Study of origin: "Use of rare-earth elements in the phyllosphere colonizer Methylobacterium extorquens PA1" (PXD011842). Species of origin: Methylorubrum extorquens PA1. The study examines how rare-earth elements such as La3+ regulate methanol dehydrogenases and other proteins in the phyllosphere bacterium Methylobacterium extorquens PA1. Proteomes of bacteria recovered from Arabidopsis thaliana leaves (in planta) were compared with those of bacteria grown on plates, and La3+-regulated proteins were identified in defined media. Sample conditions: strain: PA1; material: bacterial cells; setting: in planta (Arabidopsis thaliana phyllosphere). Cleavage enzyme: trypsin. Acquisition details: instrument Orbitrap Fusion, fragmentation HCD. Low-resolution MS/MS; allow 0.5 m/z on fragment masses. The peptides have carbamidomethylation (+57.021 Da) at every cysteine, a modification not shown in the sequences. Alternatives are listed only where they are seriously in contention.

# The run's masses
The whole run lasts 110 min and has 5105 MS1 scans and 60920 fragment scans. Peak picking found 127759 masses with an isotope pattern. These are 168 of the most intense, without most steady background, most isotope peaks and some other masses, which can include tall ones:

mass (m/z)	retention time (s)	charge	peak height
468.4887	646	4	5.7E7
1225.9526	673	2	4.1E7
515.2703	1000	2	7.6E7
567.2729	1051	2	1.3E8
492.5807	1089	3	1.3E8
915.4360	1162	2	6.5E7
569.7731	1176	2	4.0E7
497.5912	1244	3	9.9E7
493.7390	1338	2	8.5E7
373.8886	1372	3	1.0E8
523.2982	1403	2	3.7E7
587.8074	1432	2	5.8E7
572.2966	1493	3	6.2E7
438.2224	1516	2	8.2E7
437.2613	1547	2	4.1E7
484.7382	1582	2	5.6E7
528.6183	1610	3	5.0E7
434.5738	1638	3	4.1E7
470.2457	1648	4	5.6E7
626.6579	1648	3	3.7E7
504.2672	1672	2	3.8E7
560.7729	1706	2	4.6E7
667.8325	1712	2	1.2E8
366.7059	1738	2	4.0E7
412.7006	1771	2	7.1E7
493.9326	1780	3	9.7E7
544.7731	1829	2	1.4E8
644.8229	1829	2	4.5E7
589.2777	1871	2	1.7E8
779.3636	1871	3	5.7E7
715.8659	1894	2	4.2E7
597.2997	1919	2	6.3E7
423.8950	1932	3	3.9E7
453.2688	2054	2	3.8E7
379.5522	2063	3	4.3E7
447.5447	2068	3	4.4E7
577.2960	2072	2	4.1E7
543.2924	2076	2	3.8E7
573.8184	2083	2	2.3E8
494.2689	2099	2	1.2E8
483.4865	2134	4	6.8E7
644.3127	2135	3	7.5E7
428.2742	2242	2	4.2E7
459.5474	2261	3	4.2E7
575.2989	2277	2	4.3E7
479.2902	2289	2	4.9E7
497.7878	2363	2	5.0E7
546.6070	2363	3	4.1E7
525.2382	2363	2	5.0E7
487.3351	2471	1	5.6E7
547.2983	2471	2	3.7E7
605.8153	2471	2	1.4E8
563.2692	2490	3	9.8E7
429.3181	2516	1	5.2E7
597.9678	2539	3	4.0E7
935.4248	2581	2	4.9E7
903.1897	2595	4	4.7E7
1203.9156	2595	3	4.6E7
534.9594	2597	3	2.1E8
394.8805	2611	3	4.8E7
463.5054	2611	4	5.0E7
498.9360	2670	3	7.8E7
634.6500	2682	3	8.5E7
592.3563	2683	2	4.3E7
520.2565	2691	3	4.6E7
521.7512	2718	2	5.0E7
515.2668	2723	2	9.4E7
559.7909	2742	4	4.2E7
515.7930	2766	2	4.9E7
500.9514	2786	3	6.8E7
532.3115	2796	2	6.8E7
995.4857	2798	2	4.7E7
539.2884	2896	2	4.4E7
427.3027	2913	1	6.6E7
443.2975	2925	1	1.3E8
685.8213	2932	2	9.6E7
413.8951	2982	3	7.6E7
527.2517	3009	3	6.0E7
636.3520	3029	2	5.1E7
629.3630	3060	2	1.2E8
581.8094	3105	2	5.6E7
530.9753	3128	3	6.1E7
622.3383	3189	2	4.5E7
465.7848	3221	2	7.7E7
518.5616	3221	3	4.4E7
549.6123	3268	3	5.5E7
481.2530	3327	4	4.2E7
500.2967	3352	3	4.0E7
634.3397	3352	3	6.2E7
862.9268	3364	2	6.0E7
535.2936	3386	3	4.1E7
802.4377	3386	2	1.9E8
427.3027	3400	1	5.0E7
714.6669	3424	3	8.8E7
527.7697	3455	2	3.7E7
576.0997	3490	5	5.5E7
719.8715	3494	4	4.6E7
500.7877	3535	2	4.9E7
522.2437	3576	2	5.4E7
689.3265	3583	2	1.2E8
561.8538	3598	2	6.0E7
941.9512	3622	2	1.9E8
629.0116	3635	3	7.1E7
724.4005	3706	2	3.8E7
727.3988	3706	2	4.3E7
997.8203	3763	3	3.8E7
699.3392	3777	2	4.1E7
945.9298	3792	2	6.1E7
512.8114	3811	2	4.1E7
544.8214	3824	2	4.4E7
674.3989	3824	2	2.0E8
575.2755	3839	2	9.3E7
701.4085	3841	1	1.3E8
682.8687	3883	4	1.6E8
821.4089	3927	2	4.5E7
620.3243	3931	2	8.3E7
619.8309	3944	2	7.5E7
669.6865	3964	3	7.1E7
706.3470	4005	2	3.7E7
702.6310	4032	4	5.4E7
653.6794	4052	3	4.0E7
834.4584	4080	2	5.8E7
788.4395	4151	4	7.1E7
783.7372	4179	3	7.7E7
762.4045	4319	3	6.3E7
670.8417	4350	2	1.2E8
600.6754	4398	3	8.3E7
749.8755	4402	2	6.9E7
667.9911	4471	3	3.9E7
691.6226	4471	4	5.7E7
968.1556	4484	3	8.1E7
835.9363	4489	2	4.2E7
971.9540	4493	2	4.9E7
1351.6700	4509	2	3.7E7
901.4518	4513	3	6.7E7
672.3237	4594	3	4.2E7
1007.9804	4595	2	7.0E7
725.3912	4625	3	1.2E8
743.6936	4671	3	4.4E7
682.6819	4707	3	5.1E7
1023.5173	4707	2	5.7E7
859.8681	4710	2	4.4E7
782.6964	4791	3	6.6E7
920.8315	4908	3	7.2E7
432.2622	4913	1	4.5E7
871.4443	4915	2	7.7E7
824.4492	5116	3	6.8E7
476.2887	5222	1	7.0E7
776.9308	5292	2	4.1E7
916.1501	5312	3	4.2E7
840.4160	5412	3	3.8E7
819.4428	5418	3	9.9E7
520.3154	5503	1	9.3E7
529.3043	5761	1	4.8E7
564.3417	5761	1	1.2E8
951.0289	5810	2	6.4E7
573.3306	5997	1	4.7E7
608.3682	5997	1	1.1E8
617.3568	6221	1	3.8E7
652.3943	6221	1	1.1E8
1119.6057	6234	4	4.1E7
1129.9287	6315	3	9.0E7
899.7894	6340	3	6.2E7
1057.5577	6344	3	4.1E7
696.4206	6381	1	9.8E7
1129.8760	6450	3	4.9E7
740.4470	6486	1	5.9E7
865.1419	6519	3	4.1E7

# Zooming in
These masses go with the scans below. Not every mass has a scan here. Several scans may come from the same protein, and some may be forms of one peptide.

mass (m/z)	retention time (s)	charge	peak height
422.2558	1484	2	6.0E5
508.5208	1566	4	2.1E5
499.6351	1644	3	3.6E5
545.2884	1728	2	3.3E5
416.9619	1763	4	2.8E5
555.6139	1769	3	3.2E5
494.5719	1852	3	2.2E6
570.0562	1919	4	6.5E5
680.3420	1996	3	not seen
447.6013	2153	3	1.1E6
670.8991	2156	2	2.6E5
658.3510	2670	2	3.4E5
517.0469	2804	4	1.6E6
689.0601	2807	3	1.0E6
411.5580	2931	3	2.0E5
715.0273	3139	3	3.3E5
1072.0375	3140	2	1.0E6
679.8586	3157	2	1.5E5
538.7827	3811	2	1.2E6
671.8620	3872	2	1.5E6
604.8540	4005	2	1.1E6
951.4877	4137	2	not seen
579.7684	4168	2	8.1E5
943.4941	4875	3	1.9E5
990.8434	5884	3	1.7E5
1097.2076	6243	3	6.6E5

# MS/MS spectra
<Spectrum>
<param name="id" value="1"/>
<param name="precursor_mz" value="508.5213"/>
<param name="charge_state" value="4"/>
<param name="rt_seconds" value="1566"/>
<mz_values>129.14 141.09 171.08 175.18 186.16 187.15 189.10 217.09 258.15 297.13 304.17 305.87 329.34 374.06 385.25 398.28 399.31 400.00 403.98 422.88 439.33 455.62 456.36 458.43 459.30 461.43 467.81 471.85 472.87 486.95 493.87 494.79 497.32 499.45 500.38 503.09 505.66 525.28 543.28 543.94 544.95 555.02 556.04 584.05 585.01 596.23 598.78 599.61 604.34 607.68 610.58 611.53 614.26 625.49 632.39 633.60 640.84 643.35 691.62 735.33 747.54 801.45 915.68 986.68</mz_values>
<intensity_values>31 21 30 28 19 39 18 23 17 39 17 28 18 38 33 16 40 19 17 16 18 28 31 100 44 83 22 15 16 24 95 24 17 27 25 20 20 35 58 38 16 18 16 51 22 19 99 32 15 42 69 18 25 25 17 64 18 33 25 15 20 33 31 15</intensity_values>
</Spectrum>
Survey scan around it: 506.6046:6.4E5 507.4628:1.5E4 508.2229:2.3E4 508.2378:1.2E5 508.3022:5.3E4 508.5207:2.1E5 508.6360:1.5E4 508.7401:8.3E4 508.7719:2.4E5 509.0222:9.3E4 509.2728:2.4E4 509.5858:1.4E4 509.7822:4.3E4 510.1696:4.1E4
Assigned peaks:
y1+ +R 175.18
y3+ +PL 385.25
y5+ +PK 610.58
y5++ 305.87
y8+ +PAH 915.68
y8++ 458.43
y9+ +A 986.68
y9++ 493.87
y10++ +V 543.28
y13++ +PAQ 691.62
y13+++ 461.43
y14++ +S 735.33
b2+ +TD 217.09
b3+ +S 304.17
b7-H2O+ 632.39
a2+ 189.10
y11++ or b13++ 607.68
y6+ or b8+ 747.54
y5+ isotope 611.53
Peptide matches: {"TDSSTASPAQVAPAHPKPLR": "99%"}

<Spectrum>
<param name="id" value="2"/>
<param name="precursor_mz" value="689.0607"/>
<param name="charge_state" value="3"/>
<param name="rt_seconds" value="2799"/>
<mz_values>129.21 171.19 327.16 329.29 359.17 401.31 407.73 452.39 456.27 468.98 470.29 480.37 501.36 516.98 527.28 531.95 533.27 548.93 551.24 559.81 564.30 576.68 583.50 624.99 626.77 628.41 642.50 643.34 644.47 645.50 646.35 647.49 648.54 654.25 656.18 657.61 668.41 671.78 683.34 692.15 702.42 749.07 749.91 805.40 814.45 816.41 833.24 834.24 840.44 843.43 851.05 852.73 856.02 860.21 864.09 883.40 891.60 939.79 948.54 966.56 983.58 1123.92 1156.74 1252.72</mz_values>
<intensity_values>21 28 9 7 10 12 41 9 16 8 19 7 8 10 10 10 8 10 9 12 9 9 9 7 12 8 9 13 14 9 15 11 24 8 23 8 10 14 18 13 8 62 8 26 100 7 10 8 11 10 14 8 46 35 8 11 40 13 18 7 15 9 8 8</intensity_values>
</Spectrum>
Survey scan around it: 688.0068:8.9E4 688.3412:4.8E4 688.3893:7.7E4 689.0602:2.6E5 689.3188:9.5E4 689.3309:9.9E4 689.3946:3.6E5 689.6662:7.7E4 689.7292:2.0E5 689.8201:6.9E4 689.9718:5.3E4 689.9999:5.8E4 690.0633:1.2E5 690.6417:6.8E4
Assigned peaks:
y6+ 646.35
y7++ +A 359.17
y8+ +P 814.45
y8++ 407.73
y11+ +DVK 1156.74
y12++ +K 643.34
y14++ +PD 749.07
y15++ +L 805.40
y16++ +T 856.02
y17++ +A 891.60
y19++ +AL 983.58
y19+++ 656.18
b2+ +VA 171.19
b5+ +LAT 456.27
y4-H2O+ 470.29
y6-H2O+ 628.41
b7-H2O+ 648.54
p-H2O+++ 683.34
Peptide matches: {"VALATLPDKDVKPAGTALER": "99%"}

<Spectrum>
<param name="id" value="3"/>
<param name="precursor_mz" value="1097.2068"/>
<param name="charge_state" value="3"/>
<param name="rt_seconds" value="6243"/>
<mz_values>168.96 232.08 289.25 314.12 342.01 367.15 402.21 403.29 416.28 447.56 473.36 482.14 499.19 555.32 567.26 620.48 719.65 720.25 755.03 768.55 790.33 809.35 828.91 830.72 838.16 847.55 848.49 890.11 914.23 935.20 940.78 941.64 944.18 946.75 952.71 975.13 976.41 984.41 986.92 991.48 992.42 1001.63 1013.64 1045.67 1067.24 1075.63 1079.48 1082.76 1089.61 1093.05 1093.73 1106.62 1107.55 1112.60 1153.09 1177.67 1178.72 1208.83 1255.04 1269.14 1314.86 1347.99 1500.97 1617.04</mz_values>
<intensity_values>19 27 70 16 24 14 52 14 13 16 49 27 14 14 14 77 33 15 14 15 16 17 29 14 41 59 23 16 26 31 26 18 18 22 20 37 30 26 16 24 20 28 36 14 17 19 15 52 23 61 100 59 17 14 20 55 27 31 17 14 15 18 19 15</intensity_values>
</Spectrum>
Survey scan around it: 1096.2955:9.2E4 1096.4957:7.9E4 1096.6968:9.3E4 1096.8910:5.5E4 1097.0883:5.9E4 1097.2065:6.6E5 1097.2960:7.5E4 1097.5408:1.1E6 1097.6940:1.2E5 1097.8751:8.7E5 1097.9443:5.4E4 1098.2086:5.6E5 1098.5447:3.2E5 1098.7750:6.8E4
Assigned peaks:
y2+ +GR 232.08
y3+ +G 289.25
y4+ +L 402.21
y5+ +A 473.36
y6+ +F 620.48
y7+ +V 719.65
y8+ +Q 847.55
y9+ +V 946.75
y10+ +C 1106.62
y11+ +A 1177.67
y16++ 838.16
y10-NH3+ 1089.61
b19-H2O++ 991.48
y4+ isotope 403.29
y8+ isotope 848.49
y10+ isotope 1107.55
y11+ isotope 1178.72
Peptide matches: {"SIAEIAREEGEDLSDPESALACVQVFALGGR": "90%"}

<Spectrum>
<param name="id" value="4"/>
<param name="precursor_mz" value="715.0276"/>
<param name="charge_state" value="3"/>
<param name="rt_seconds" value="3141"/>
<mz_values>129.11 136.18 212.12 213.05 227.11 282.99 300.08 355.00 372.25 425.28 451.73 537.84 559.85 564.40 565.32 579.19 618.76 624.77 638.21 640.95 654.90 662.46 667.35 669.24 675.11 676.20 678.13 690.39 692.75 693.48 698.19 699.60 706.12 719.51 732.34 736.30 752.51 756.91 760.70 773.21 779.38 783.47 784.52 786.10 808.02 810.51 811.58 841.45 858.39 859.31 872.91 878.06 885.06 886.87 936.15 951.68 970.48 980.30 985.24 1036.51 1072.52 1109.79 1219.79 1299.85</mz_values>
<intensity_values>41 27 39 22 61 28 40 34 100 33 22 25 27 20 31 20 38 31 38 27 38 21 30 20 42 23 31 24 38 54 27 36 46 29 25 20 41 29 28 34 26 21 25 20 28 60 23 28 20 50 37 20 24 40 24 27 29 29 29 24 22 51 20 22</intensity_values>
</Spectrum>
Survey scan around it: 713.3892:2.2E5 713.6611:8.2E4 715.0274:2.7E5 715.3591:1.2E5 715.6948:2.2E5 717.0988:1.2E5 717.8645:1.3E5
Assigned peaks:
y4+ 372.25
b3+ +RTP 355.00
b6+ +EPG 638.21
b8+ +TA 810.51
b10+ +PE 1036.51
b17++ 886.87
a1+ 129.11
b5-NH3+ or y6-H2O+ 564.40
b8+ isotope 811.58
Peptide matches: {"RTPEPGTAPEPTTPEPLPNAA": "90%"}

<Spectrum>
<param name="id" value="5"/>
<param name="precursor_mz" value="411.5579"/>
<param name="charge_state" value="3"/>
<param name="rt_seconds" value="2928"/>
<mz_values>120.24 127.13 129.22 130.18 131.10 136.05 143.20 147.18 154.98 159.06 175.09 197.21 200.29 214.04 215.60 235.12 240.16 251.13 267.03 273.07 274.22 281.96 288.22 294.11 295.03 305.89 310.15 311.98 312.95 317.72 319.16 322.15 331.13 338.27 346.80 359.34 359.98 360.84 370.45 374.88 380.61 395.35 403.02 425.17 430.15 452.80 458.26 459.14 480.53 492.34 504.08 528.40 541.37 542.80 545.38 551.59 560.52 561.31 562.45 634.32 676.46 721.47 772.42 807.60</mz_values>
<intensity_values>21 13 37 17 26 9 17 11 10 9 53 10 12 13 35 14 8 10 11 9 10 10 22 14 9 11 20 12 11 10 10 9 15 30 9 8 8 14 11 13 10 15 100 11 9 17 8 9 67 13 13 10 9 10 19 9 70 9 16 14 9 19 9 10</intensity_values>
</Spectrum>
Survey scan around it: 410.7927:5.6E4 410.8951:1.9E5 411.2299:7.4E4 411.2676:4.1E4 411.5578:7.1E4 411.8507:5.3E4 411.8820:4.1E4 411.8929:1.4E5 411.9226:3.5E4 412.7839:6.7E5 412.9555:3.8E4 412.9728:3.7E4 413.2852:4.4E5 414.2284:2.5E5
Assigned peaks:
y1+ +R 175.09
y3+ +VR 430.15
y3++ 215.60
y4+ +D 545.38
y5+ +M 676.46
y6++ +L 395.35
y8++ +GL 480.53
y9++ +C 560.52
b2+ +LC 274.22
y2+ or b3+ 331.13
Peptide matches: {"LCGLLMDVRR": "99%"}

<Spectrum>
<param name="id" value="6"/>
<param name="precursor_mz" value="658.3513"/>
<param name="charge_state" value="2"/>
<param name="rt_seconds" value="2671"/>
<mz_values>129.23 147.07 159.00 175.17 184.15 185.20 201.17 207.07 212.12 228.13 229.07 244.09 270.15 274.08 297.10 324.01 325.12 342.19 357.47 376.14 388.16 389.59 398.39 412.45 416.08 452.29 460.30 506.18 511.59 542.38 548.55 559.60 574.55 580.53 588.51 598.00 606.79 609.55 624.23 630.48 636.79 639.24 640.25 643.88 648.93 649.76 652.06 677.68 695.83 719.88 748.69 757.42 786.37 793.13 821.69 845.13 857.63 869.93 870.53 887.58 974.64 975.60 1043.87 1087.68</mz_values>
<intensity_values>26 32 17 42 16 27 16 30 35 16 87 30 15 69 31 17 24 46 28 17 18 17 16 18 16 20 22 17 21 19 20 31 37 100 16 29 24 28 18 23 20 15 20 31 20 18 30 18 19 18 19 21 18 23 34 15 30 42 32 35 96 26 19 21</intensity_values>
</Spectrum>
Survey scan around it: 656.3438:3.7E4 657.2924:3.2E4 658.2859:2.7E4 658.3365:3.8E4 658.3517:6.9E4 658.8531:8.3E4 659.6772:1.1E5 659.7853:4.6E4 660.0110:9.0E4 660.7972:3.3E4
Assigned peaks:
y1+ +R 175.17
y2+ +V 274.08
y4+ +AD 460.30
y5+ +V 559.60
y7+ +QV 786.37
y8+ +T 887.58
y9+ +S 974.64
y10+ +L 1087.68
b2+ +NN 229.07
b3+ +L 342.19
b7+ 757.42
y5-NH3+ 542.38
b2-NH3+ 212.12
b3-NH3+ 325.12
b6-H2O+ 640.25
a2+ 201.17
y9+ isotope 975.60
Peptide matches: {"NNLSTQVVADVR": "99%"}

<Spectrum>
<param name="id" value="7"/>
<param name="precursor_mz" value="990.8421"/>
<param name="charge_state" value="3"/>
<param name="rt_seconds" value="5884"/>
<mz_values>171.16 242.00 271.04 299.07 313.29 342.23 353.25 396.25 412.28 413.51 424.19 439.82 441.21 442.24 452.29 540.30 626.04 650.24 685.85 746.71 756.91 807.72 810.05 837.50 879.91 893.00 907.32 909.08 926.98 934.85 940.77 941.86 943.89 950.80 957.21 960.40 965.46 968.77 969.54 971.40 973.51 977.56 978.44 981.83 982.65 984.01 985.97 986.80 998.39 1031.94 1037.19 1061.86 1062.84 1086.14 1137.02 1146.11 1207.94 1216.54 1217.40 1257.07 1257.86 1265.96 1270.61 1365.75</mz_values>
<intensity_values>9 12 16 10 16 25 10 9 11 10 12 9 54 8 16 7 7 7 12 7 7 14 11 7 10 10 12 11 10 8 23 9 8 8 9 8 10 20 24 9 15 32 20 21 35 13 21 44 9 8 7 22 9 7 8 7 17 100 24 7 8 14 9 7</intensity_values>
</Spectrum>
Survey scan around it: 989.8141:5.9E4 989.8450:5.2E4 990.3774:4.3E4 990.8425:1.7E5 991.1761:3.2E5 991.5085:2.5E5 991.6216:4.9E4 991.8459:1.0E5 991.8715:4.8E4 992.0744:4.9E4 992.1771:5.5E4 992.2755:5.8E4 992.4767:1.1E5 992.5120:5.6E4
Assigned peaks:
y18++ 940.77
y21++ +GAL 1061.86
y24++ +PVI 1216.54
y25++ +V 1265.96
b2+ +VA 171.16
b3+ +A 242.00
b5+ +QA 441.21
b6+ +V 540.30
b11+ 977.56
b4-NH3+ 353.25
b5-NH3+ 424.19
a4+ 342.23
b5+ isotope 442.24
b11+ isotope 978.44
Peptide matches: {"VAAQAVPVIGALGGAAVNAAFMDHFQSMAR": "60%"}

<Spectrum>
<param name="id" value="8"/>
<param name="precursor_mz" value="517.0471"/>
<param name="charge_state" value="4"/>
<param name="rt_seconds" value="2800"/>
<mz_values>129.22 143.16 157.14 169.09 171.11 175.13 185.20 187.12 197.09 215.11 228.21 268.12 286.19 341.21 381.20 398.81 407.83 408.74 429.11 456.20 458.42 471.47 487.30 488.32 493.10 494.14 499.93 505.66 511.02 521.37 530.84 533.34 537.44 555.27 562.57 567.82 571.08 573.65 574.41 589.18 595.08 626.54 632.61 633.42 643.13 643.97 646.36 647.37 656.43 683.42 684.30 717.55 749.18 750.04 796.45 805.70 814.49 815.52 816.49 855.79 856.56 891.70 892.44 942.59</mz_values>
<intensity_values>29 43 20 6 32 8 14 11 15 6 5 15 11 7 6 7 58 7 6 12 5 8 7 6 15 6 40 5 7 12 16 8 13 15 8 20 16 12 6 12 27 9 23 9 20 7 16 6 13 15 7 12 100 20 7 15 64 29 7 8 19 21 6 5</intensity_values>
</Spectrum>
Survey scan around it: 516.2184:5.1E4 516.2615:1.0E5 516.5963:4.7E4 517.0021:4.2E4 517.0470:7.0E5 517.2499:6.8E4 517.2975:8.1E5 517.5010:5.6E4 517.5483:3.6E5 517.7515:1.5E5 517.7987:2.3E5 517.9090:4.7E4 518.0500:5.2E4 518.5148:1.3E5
Same neutral mass as scan 2, in a different charge state and at about the same time. The peaks in common include that scan's y6+, y8+, y8++, y12++, y14++, y15++, y17++ and y19+++.
Assigned peaks:
y1+ +R 175.13
y5+ 589.18
y6+ +G 646.36
y7+ +A 717.55
y8+ +P 814.49
y8++ 407.83
y9+ +K 942.59
y10++ +V 521.37
y12++ +KD 643.13
y12+++ 429.11
y14++ +PD 749.18
y14+++ 499.93
y15++ +L 805.70
y15+++ 537.44
y17++ +AT 891.70
y18+++ +L 632.61
y19+++ +A 656.43
b2+ +VA 171.11
b5+ +LAT 456.20
b11++ 562.57
b12++ +K 626.54
b15+++ +PAG 493.10
y1-H2O+ 157.14
y2-H2O+ 286.19
b9-NH3+ 892.44
a2+ 143.16
y6+ isotope 647.37
y8+ isotope 815.52
Peptide matches: {"VALATLPDKDVKPAGTALER": "99%"}

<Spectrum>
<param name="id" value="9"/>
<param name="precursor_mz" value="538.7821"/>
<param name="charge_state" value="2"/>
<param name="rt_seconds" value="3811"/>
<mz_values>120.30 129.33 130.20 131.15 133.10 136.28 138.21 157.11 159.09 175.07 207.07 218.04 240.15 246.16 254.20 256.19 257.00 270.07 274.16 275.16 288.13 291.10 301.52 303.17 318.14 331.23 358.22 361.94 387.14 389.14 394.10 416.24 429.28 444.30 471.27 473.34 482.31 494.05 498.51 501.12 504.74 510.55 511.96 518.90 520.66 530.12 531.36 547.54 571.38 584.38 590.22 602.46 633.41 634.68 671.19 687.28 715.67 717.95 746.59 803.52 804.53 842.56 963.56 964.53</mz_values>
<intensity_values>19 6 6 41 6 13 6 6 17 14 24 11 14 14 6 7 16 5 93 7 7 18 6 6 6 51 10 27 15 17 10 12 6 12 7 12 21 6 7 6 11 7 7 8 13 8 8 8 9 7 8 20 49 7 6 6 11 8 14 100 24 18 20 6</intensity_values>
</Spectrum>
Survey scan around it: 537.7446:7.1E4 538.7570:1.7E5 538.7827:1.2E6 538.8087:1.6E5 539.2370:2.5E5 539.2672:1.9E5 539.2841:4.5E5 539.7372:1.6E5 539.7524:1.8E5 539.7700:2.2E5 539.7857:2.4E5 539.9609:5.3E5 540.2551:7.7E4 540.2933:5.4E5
Compared with scan 5, the neutral mass is about 156.10 Da lighter. Shared peaks include that scan's y1+. Moved by the same mass, divided by the ion's charge: scan 5's y4+ to 389.14 (y3+ here), y9++ to 482.31 (y8++ here).
Assigned peaks:
y1+ +R 175.07
y3+ +DV 389.14
y5+ +LM 633.41
y6+ +L 746.59
y7+ +G 803.52
y8+ +C 963.56
y8++ 482.31
b3+ +LCG 331.23
b4+ +L 444.30
y1-H2O+ 157.11
a2+ 246.16
a3+ 303.17
y2+ or b2+ 274.16
p-H2O++ 530.12
y7+ isotope 804.53
y8+ isotope 964.53
Peptide matches: {"LCGLLMDVR": "99%"}

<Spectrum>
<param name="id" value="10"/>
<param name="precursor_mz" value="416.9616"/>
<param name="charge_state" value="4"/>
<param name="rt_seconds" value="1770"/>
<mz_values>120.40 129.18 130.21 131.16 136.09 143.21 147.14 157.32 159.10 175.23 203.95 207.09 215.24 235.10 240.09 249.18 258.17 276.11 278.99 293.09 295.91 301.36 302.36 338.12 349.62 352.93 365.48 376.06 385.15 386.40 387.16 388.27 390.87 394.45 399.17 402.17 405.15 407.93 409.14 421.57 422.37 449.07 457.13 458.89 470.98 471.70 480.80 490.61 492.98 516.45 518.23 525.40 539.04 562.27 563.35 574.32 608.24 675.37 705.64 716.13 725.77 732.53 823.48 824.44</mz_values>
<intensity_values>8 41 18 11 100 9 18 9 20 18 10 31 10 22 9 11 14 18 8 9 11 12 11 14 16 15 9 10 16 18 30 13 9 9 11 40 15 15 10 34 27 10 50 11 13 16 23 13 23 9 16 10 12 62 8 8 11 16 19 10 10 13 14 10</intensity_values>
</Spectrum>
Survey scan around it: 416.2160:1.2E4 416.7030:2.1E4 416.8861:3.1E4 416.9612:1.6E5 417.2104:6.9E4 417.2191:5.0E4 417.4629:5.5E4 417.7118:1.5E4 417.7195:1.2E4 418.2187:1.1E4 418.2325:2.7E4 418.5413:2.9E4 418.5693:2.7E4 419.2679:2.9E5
Assigned peaks:
y1+ +K 147.14
y2+ +E 276.11
y3+ +E 405.15
y4+ +L 518.23
y7+ +AAY 823.48
y8++ +H 480.80
y13++ 716.13
b2+ +AY 235.10
b8++ 421.57
b9++ +A 457.13
b10++ +A 492.98
b11++ +Y 574.32
y2-H2O+ 258.17
y3-H2O+ 387.16
b4-H2O+ 402.17
a2+ 207.09
Y immonium 136.09
Peptide matches: {"AYGKDAVHAAYLEEK": "99%"}

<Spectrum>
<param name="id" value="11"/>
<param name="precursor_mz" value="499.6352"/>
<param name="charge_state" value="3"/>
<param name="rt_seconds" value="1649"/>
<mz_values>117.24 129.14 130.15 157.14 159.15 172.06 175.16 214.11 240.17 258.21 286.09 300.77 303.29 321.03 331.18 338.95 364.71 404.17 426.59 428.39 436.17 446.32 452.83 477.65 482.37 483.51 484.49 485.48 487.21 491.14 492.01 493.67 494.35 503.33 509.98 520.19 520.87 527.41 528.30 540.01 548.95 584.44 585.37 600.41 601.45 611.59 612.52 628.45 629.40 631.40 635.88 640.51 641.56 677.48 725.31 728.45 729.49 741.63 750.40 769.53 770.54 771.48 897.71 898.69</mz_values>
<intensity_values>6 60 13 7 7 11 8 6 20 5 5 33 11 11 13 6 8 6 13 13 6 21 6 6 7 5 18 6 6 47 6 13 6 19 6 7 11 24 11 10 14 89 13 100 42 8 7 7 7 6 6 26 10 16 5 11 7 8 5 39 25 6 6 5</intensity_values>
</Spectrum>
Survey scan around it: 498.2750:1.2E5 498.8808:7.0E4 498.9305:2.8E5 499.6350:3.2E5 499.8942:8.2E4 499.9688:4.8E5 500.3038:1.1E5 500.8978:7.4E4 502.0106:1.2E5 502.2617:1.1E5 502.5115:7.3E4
Assigned peaks:
y1+ +R 175.16
y4+ +LAS 446.32
y5+ +G 503.33
y6+ +P 600.41
y6++ 300.77
y7+ +K 728.45
y7++ 364.71
b4+ 428.39
b5+ +V 527.41
b6+ +L 640.51
b6++ 321.03
b7+ +E 769.53
b8+ +K 897.71
y1-H2O+ 157.14
a1+ 129.14
p-H2O+++ 493.67
y6+ isotope 601.45
b6+ isotope 641.56
y7+ isotope 729.49
b7+ isotope 770.54
Peptide matches: {"RAVTVLEKPGLASR": "99%"}

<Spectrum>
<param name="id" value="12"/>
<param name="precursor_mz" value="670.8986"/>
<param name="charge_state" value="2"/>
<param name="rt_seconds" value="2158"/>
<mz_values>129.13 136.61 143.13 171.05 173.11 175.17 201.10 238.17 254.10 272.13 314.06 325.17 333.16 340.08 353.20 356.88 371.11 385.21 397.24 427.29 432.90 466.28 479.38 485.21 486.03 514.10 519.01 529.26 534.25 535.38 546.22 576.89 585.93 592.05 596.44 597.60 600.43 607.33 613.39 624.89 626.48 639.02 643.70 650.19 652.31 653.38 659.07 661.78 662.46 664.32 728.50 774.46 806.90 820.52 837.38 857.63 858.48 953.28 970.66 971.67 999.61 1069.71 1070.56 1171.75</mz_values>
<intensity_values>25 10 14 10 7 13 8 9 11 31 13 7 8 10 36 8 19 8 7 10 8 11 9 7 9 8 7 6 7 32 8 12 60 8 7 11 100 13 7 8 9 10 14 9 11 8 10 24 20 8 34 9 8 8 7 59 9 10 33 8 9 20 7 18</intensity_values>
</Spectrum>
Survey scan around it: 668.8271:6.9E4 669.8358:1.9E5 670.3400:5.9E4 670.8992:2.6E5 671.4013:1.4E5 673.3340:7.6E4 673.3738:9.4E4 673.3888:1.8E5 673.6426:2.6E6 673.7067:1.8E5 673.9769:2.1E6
Compared with scan 11, the neutral mass is about 156.10 Da lighter. Recurring here: scan 11's y1+, y6+ and y7+. Moved by the same mass: scan 11's b4+ to 272.13 (b3+ here), b7+ to 613.39 (b6+ here).
Assigned peaks:
y1+ +R 175.17
y3+ +AS 333.16
y6+ +PGL 600.43
y7+ +K 728.50
y8+ +E 857.63
y9+ +L 970.66
y9++ 486.03
y10+ +V 1069.71
y10++ 535.38
y11++ +T 585.93
b2+ +AV 171.05
b3+ +T 272.13
b6+ +VLE 613.39
y12-H2O++ 626.48
b4-H2O+ 353.20
b5-H2O+ 466.28
b6-NH3+ 596.44
b8-H2O+ 820.52
a2+ 143.13
p-H2O++ 661.78
y8+ isotope 858.48
y9+ isotope 971.67
y10+ isotope 1070.56
Peptide matches: {"AVTVLEKPGLASR": "99%"}

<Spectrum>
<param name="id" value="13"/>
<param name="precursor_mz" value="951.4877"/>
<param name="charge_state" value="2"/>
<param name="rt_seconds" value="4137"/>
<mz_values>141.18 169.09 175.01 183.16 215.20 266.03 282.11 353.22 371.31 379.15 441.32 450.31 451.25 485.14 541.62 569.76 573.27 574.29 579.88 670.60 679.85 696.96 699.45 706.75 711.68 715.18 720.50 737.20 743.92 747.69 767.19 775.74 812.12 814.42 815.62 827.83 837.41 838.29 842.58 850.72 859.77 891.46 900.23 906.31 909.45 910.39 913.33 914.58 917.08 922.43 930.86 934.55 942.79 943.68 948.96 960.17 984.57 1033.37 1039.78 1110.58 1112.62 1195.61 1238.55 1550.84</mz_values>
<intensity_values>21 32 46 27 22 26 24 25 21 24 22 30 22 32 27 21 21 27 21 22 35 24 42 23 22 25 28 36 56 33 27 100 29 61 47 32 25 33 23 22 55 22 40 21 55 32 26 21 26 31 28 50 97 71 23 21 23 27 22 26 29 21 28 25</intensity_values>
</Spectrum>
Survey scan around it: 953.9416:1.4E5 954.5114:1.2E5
Assigned peaks:
y1+ +R 175.01
y8+ 838.29
y9+ +A 909.45
y12+ +ETV 1238.55
y13++ +T 670.60
y15++ +PI 775.74
y17++ +PA 859.77
b3+ +ALP 282.11
b4+ +A 353.22
y9-H2O+ 891.46
b5+ or y4+ 450.31
p-H2O++ 942.79
y9+ isotope 910.39
Peptide matches: {"ALPAPITETVASATEGAM[Oxidation]R": "99%"}

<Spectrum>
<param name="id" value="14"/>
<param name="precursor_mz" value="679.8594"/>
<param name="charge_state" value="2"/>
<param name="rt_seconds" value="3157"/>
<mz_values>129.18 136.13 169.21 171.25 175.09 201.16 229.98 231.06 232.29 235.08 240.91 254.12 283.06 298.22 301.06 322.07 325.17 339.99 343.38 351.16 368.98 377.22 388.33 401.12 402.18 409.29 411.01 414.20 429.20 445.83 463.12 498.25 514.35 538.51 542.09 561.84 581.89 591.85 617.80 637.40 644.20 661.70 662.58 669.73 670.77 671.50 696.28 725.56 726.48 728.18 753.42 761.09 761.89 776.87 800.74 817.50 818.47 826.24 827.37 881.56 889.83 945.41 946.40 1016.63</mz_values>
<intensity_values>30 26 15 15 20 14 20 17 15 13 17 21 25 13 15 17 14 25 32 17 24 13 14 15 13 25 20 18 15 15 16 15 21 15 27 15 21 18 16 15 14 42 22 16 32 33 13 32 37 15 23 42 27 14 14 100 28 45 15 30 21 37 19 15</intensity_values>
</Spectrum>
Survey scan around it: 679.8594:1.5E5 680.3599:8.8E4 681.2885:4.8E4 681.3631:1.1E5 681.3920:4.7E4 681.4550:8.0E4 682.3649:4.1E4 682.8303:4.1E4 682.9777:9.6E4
Assigned peaks:
y1+ +R 175.09
y7+ 817.50
y7++ 409.29
y9+ +GA 945.41
y10+ +A 1016.63
b2+ +LS 201.16
b4+ +AA 343.38
b5+ +A 414.20
b3-H2O+ 254.12
b4-H2O+ 325.17
p-H2O++ 670.77
y7+ isotope 818.47
y9+ isotope 946.40
Peptide matches: {"LSAAAGAPLDM[Oxidation]IGR": "90%"}

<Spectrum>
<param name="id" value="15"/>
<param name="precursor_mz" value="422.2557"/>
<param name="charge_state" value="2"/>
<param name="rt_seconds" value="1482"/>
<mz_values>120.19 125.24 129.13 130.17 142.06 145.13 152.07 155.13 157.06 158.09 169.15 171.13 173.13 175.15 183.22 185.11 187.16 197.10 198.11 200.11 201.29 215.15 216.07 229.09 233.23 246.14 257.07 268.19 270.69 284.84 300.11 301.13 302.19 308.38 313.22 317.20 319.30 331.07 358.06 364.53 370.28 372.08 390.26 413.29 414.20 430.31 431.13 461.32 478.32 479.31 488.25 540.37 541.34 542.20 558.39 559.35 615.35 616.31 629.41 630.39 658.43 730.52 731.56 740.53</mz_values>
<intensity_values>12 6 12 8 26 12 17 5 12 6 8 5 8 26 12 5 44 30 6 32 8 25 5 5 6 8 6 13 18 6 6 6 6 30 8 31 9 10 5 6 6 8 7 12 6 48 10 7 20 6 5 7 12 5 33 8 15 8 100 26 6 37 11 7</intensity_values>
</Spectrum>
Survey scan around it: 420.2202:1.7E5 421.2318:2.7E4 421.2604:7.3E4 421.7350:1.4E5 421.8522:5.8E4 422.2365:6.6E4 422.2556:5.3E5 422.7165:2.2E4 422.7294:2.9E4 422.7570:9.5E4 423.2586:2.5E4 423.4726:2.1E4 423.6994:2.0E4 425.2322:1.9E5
Assigned peaks:
y1+ +R 175.15
y2+ +A 246.14
y3+ +A 317.20
y4+ +I 430.31
y5+ +Q 558.39
y6+ +A 629.41
y7+ +T 730.52
b2+ +LT 215.15
y1-H2O+ 157.06
y2-NH3+ 229.09
y5-H2O+ 540.37
y5-NH3+ 541.34
b2-H2O+ 197.10
b3-H2O+ 268.19
a2+ 187.16
y4+ isotope 431.13
y5-NH3+ isotope 542.20
y5+ isotope 559.35
y6+ isotope 630.39
y7+ isotope 731.56
Peptide matches: {"LTAQIAAR": "99%"}

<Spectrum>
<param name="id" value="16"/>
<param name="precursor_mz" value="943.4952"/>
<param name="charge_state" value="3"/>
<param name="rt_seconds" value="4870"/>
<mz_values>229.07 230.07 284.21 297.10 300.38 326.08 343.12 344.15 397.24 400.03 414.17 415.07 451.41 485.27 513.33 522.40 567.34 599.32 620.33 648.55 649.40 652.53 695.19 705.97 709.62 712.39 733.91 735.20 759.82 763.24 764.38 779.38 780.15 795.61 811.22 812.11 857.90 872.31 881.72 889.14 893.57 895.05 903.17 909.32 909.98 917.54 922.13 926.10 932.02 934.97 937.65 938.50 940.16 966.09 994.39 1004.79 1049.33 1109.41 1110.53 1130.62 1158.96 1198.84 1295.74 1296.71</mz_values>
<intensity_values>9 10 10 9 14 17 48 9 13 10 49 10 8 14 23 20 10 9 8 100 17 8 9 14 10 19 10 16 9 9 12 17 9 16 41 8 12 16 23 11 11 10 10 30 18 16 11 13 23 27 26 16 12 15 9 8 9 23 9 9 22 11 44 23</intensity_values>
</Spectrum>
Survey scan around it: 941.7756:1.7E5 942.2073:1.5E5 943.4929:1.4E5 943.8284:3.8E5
Assigned peaks:
y12+ 1295.74
y12++ 648.55
y13++ +D 705.97
y15++ +PI 811.22
y17++ +PV 909.32
y22++ 1158.96
b2+ +ND 230.07
b3+ +L 343.12
b4+ +A 414.17
b5+ +V 513.33
b3-NH3+ 326.08
b4-NH3+ 397.24
a5+ 485.27
b11+ or y21++ 1109.41
p-H2O+++ 937.65
b4+ isotope 415.07
y12+ isotope 1296.71
Peptide matches: {"NDLAVVGETLPVPIDPPAGKPLSEEDR": "90%"}

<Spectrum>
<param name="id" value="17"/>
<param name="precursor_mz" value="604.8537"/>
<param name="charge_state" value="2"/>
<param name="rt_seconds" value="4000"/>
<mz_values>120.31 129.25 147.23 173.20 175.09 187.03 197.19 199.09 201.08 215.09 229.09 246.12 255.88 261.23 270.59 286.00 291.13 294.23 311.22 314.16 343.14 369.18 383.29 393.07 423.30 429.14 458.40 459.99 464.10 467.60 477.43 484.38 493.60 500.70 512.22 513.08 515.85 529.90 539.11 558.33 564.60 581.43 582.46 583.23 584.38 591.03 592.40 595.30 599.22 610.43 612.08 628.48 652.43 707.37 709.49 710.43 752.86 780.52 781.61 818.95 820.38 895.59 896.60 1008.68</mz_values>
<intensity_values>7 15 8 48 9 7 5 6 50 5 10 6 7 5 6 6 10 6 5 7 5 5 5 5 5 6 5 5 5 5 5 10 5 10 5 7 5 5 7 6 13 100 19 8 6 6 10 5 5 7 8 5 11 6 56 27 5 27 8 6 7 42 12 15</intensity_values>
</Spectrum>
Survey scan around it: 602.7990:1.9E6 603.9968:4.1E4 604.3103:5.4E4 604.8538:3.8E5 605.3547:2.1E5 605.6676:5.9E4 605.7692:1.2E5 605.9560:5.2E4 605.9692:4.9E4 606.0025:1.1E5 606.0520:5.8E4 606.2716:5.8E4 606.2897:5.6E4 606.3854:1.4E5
Assigned peaks:
y1+ +R 175.09
y4+ +PLV 484.38
y5+ +P 581.43
y6+ +A 652.43
y7+ +G 709.49
y8+ +A 780.52
y9+ +D 895.59
y10+ +L 1008.68
b2+ +SL 201.08
b7+ 628.48
b7-H2O+ 610.43
b8-H2O+ 707.37
a2+ 173.20
y5+ isotope 582.46
y7+ isotope 710.43
y8+ isotope 781.61
y9+ isotope 896.60
Peptide matches: {"SLLDAGAPPLVR": "99%"}

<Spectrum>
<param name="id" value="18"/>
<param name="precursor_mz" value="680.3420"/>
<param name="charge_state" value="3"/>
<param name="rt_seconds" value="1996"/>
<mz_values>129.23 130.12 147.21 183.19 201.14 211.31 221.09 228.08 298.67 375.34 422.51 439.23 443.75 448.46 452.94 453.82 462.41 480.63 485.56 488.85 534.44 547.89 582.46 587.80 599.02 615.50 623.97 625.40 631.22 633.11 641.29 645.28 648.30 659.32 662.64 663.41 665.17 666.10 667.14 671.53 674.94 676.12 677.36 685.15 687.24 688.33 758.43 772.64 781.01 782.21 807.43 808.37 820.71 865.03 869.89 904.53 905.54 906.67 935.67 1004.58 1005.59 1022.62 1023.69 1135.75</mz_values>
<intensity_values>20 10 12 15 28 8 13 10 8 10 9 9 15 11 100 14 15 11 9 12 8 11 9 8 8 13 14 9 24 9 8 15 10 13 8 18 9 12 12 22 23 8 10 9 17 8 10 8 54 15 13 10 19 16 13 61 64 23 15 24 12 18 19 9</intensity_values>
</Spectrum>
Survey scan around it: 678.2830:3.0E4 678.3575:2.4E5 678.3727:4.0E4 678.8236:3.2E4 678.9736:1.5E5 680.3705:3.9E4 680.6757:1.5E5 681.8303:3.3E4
Assigned peaks:
y1+ +K 147.21
y4+ +HHL 534.44
y5+ +E 663.41
y7+ +GS 807.43
y8+ +P 904.53
y8++ 452.94
b7++ 462.41
b8+ +V 1022.62
b9+ +I 1135.75
y1-H2O+ 129.23
a2+ 201.14
b11++ or y5-H2O+ 645.28
b7-H2O+ or y15++ 905.54
Peptide matches: {"EVEQNHWVIPGSEHHLK": "99%"}

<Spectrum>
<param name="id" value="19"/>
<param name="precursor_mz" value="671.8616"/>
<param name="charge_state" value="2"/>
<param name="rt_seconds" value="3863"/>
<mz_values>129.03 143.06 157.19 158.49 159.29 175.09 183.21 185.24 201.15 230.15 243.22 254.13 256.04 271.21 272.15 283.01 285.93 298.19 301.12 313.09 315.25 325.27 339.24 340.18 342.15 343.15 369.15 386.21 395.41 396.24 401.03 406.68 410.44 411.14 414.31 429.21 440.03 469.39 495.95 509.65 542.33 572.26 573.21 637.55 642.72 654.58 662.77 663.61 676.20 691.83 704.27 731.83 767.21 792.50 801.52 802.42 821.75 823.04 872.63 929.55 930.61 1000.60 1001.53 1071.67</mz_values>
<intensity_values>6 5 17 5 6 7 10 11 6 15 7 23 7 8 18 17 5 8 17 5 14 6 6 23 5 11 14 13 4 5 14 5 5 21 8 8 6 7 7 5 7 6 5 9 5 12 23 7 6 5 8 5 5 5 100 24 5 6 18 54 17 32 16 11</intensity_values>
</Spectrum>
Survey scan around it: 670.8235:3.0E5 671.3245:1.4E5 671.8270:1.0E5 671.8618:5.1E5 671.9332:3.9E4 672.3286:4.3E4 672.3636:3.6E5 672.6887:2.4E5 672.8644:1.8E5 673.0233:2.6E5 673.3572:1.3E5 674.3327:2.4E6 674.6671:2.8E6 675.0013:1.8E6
Relative to scan 14, the neutral mass is about 16.00 Da lighter. The peaks in common include that scan's b2+, b4+, b5+ and y1+. Moved by the same mass: that scan's y7+ to 801.52, y9+ to 929.55, y10+ to 1000.60.
Assigned peaks:
y1+ +R 175.09
y7+ 801.52
y8+ +A 872.63
y9+ +G 929.55
y10+ +A 1000.60
y11+ +A 1071.67
b2+ +LS 201.15
b3+ +A 272.15
b4+ +A 343.15
b5+ +A 414.31
b7+ +GA 542.33
y1-H2O+ 157.19
b2-H2O+ 183.21
b3-H2O+ 254.13
b4-H2O+ 325.27
b5-H2O+ 396.24
a4+ 315.25
a5+ 386.21
p-H2O++ 662.77
y7+ isotope 802.42
y9+ isotope 930.61
y10+ isotope 1001.53
Peptide matches: {"LSAAAGAPLDMIGR": "99%"}

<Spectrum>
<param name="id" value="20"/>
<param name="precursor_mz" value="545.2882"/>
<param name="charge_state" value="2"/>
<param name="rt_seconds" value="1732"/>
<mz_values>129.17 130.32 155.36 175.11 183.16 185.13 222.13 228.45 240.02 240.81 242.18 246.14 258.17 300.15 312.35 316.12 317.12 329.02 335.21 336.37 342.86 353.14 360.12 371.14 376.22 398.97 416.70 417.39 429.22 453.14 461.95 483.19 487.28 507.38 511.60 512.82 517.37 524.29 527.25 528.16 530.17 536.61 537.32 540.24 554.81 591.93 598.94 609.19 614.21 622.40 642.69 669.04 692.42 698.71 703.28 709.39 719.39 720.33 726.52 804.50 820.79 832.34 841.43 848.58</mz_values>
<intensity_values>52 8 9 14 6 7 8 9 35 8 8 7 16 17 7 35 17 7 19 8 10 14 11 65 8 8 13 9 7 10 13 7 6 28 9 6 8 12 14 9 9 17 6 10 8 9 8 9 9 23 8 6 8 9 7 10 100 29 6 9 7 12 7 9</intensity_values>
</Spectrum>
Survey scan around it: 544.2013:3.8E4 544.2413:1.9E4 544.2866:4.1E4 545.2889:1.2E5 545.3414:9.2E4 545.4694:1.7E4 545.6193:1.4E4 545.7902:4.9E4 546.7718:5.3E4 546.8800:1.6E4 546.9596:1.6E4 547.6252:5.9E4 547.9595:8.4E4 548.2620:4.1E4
Assigned peaks:
y1+ +R 175.11
y4+ +GFQ 507.38
y5+ +D 622.40
y6+ +P 719.39
y7+ +L 832.34
y7++ 416.70
b2+ +EK 258.17
b3+ +L 371.14
b2-H2O+ 240.02
b3-H2O+ 353.14
p-H2O++ 536.61
y6+ isotope 720.33
Peptide matches: {"EKLPDGFQR": "99%"}

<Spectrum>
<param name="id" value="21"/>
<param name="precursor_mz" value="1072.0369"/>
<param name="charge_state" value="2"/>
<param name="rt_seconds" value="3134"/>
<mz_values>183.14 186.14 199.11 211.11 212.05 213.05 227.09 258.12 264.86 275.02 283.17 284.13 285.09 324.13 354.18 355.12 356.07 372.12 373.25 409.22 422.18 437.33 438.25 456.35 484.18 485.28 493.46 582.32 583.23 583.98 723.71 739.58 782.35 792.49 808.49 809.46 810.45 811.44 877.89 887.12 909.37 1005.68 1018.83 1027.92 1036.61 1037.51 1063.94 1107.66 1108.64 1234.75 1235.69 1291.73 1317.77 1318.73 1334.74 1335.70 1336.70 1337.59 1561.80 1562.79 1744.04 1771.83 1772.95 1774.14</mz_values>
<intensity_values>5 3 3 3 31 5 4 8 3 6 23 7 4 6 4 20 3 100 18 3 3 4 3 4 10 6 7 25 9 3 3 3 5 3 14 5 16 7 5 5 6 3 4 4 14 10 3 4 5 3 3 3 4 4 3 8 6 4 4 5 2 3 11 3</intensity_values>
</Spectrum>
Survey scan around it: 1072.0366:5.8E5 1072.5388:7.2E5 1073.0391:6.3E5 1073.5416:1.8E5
Same neutral mass as scan 4, at another charge and at about the same time. Recurring here: that scan's b3+, b8+, b10+ and y4+.
Assigned peaks:
y3+ +NAA 275.02
y4+ +P 372.12
y6+ +PL 582.32
y8+ +PE 808.49
y9+ +T 909.37
y11+ +PT 1107.66
y16+ 1562.79
b3+ +RTP 355.12
b4+ +E 484.18
b8+ 810.45
b10+ +PE 1036.61
b12+ +PT 1234.75
b13+ +T 1335.70
b15+ +PE 1561.80
y4-H2O+ 354.18
b8-H2O+ 792.49
b13-H2O+ 1317.77
b13-NH3+ 1318.73
a4+ 456.35
a8+ 782.35
b3+ isotope 356.07
y4+ isotope 373.25
y6+ isotope 583.23
y8+ isotope 809.46
b8+ isotope 811.44
b10+ isotope 1037.51
b12+ isotope 1235.69
b13+ isotope 1336.70
Peptide matches: {"RTPEPGTAPEPTTPEPLPNAA": "99%"}

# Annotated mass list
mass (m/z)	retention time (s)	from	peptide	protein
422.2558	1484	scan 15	LTAQIAAR	EcsC family protein (A0A1S1P4W4)
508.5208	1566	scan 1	TDSSTASPAQVAPAHPKPLR	Chromosome partitioning protein ParA (A0A1S1P237)
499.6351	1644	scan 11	RAVTVLEKPGLASR	EcsC family protein (A0A1S1P4W4)
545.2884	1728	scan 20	EKLPDGFQR	accD
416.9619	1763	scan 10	AYGKDAVHAAYLEEK	EcsC family protein (A0A1S1P4W4)
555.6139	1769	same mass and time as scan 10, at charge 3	AYGKDAVHAAYLEEK	EcsC family protein (A0A1S1P4W4)
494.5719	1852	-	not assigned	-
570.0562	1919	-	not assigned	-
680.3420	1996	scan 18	EVEQNHWVIPGSEHHLK	accD
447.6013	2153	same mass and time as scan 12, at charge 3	AVTVLEKPGLASR	EcsC family protein (A0A1S1P4W4)
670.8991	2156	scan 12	AVTVLEKPGLASR	EcsC family protein (A0A1S1P4W4)
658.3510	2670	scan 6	NNLSTQVVADVR	Chromosome partitioning protein ParA (A0A1S1P237)
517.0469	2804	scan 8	VALATLPDKDVKPAGTALER	EcsC family protein (A0A1S1P4W4)
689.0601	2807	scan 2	VALATLPDKDVKPAGTALER	EcsC family protein (A0A1S1P4W4)
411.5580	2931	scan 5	LCGLLMDVRR	accD
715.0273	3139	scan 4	RTPEPGTAPEPTTPEPLPNAA	accD
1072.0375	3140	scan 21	RTPEPGTAPEPTTPEPLPNAA	accD
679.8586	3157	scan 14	LSAAAGAPLDM[Oxidation]IGR	EcsC family protein (A0A1S1P4W4)
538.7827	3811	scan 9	LCGLLMDVR	accD
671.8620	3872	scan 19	LSAAAGAPLDMIGR	EcsC family protein (A0A1S1P4W4)
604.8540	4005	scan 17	SLLDAGAPPLVR	EcsC family protein (A0A1S1P4W4)
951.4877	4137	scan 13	ALPAPITETVASATEGAM[Oxidation]R	EcsC family protein (A0A1S1P4W4)
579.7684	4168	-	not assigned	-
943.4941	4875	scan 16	NDLAVVGETLPVPIDPPAGKPLSEEDR	EcsC family protein (A0A1S1P4W4)
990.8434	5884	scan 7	VAAQAVPVIGALGGAAVNAAFMDHFQSMAR (uncertain)	EcsC family protein (A0A1S1P4W4), if the peptide is right
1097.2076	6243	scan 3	SIAEIAREEGEDLSDPESALACVQVFALGGR	EcsC family protein (A0A1S1P4W4)

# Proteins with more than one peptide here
- Scans 1 and 6: 2 peptides of Chromosome partitioning protein ParA (BK022_08085, A0A1S1P237, Methylorubrum extorquens). These scans cover residues 2-21 and 213-224 of its 286 residues.
- Scans 2, 3, 8, 10, 11, 12, 13, 14, 15, 16, 17 and 19: 10 peptides of EcsC family protein (BK022_13005, A0A1S1P4W4, Methylorubrum extorquens). These scans cover residues 2-28, 33-79, 84-103, 156-186, 220-239 and 288-302 of its 308 residues. Scan 7 may belong here too.
- Scans 4, 5, 9, 18, 20 and 21: 5 peptides of Acetyl-coenzyme A carboxylase carboxyl transferase subunit beta (accD, A9VWE8, Methylorubrum extorquens). These scans cover residues 43-59, 244-252 and 278-307 of its 307 residues.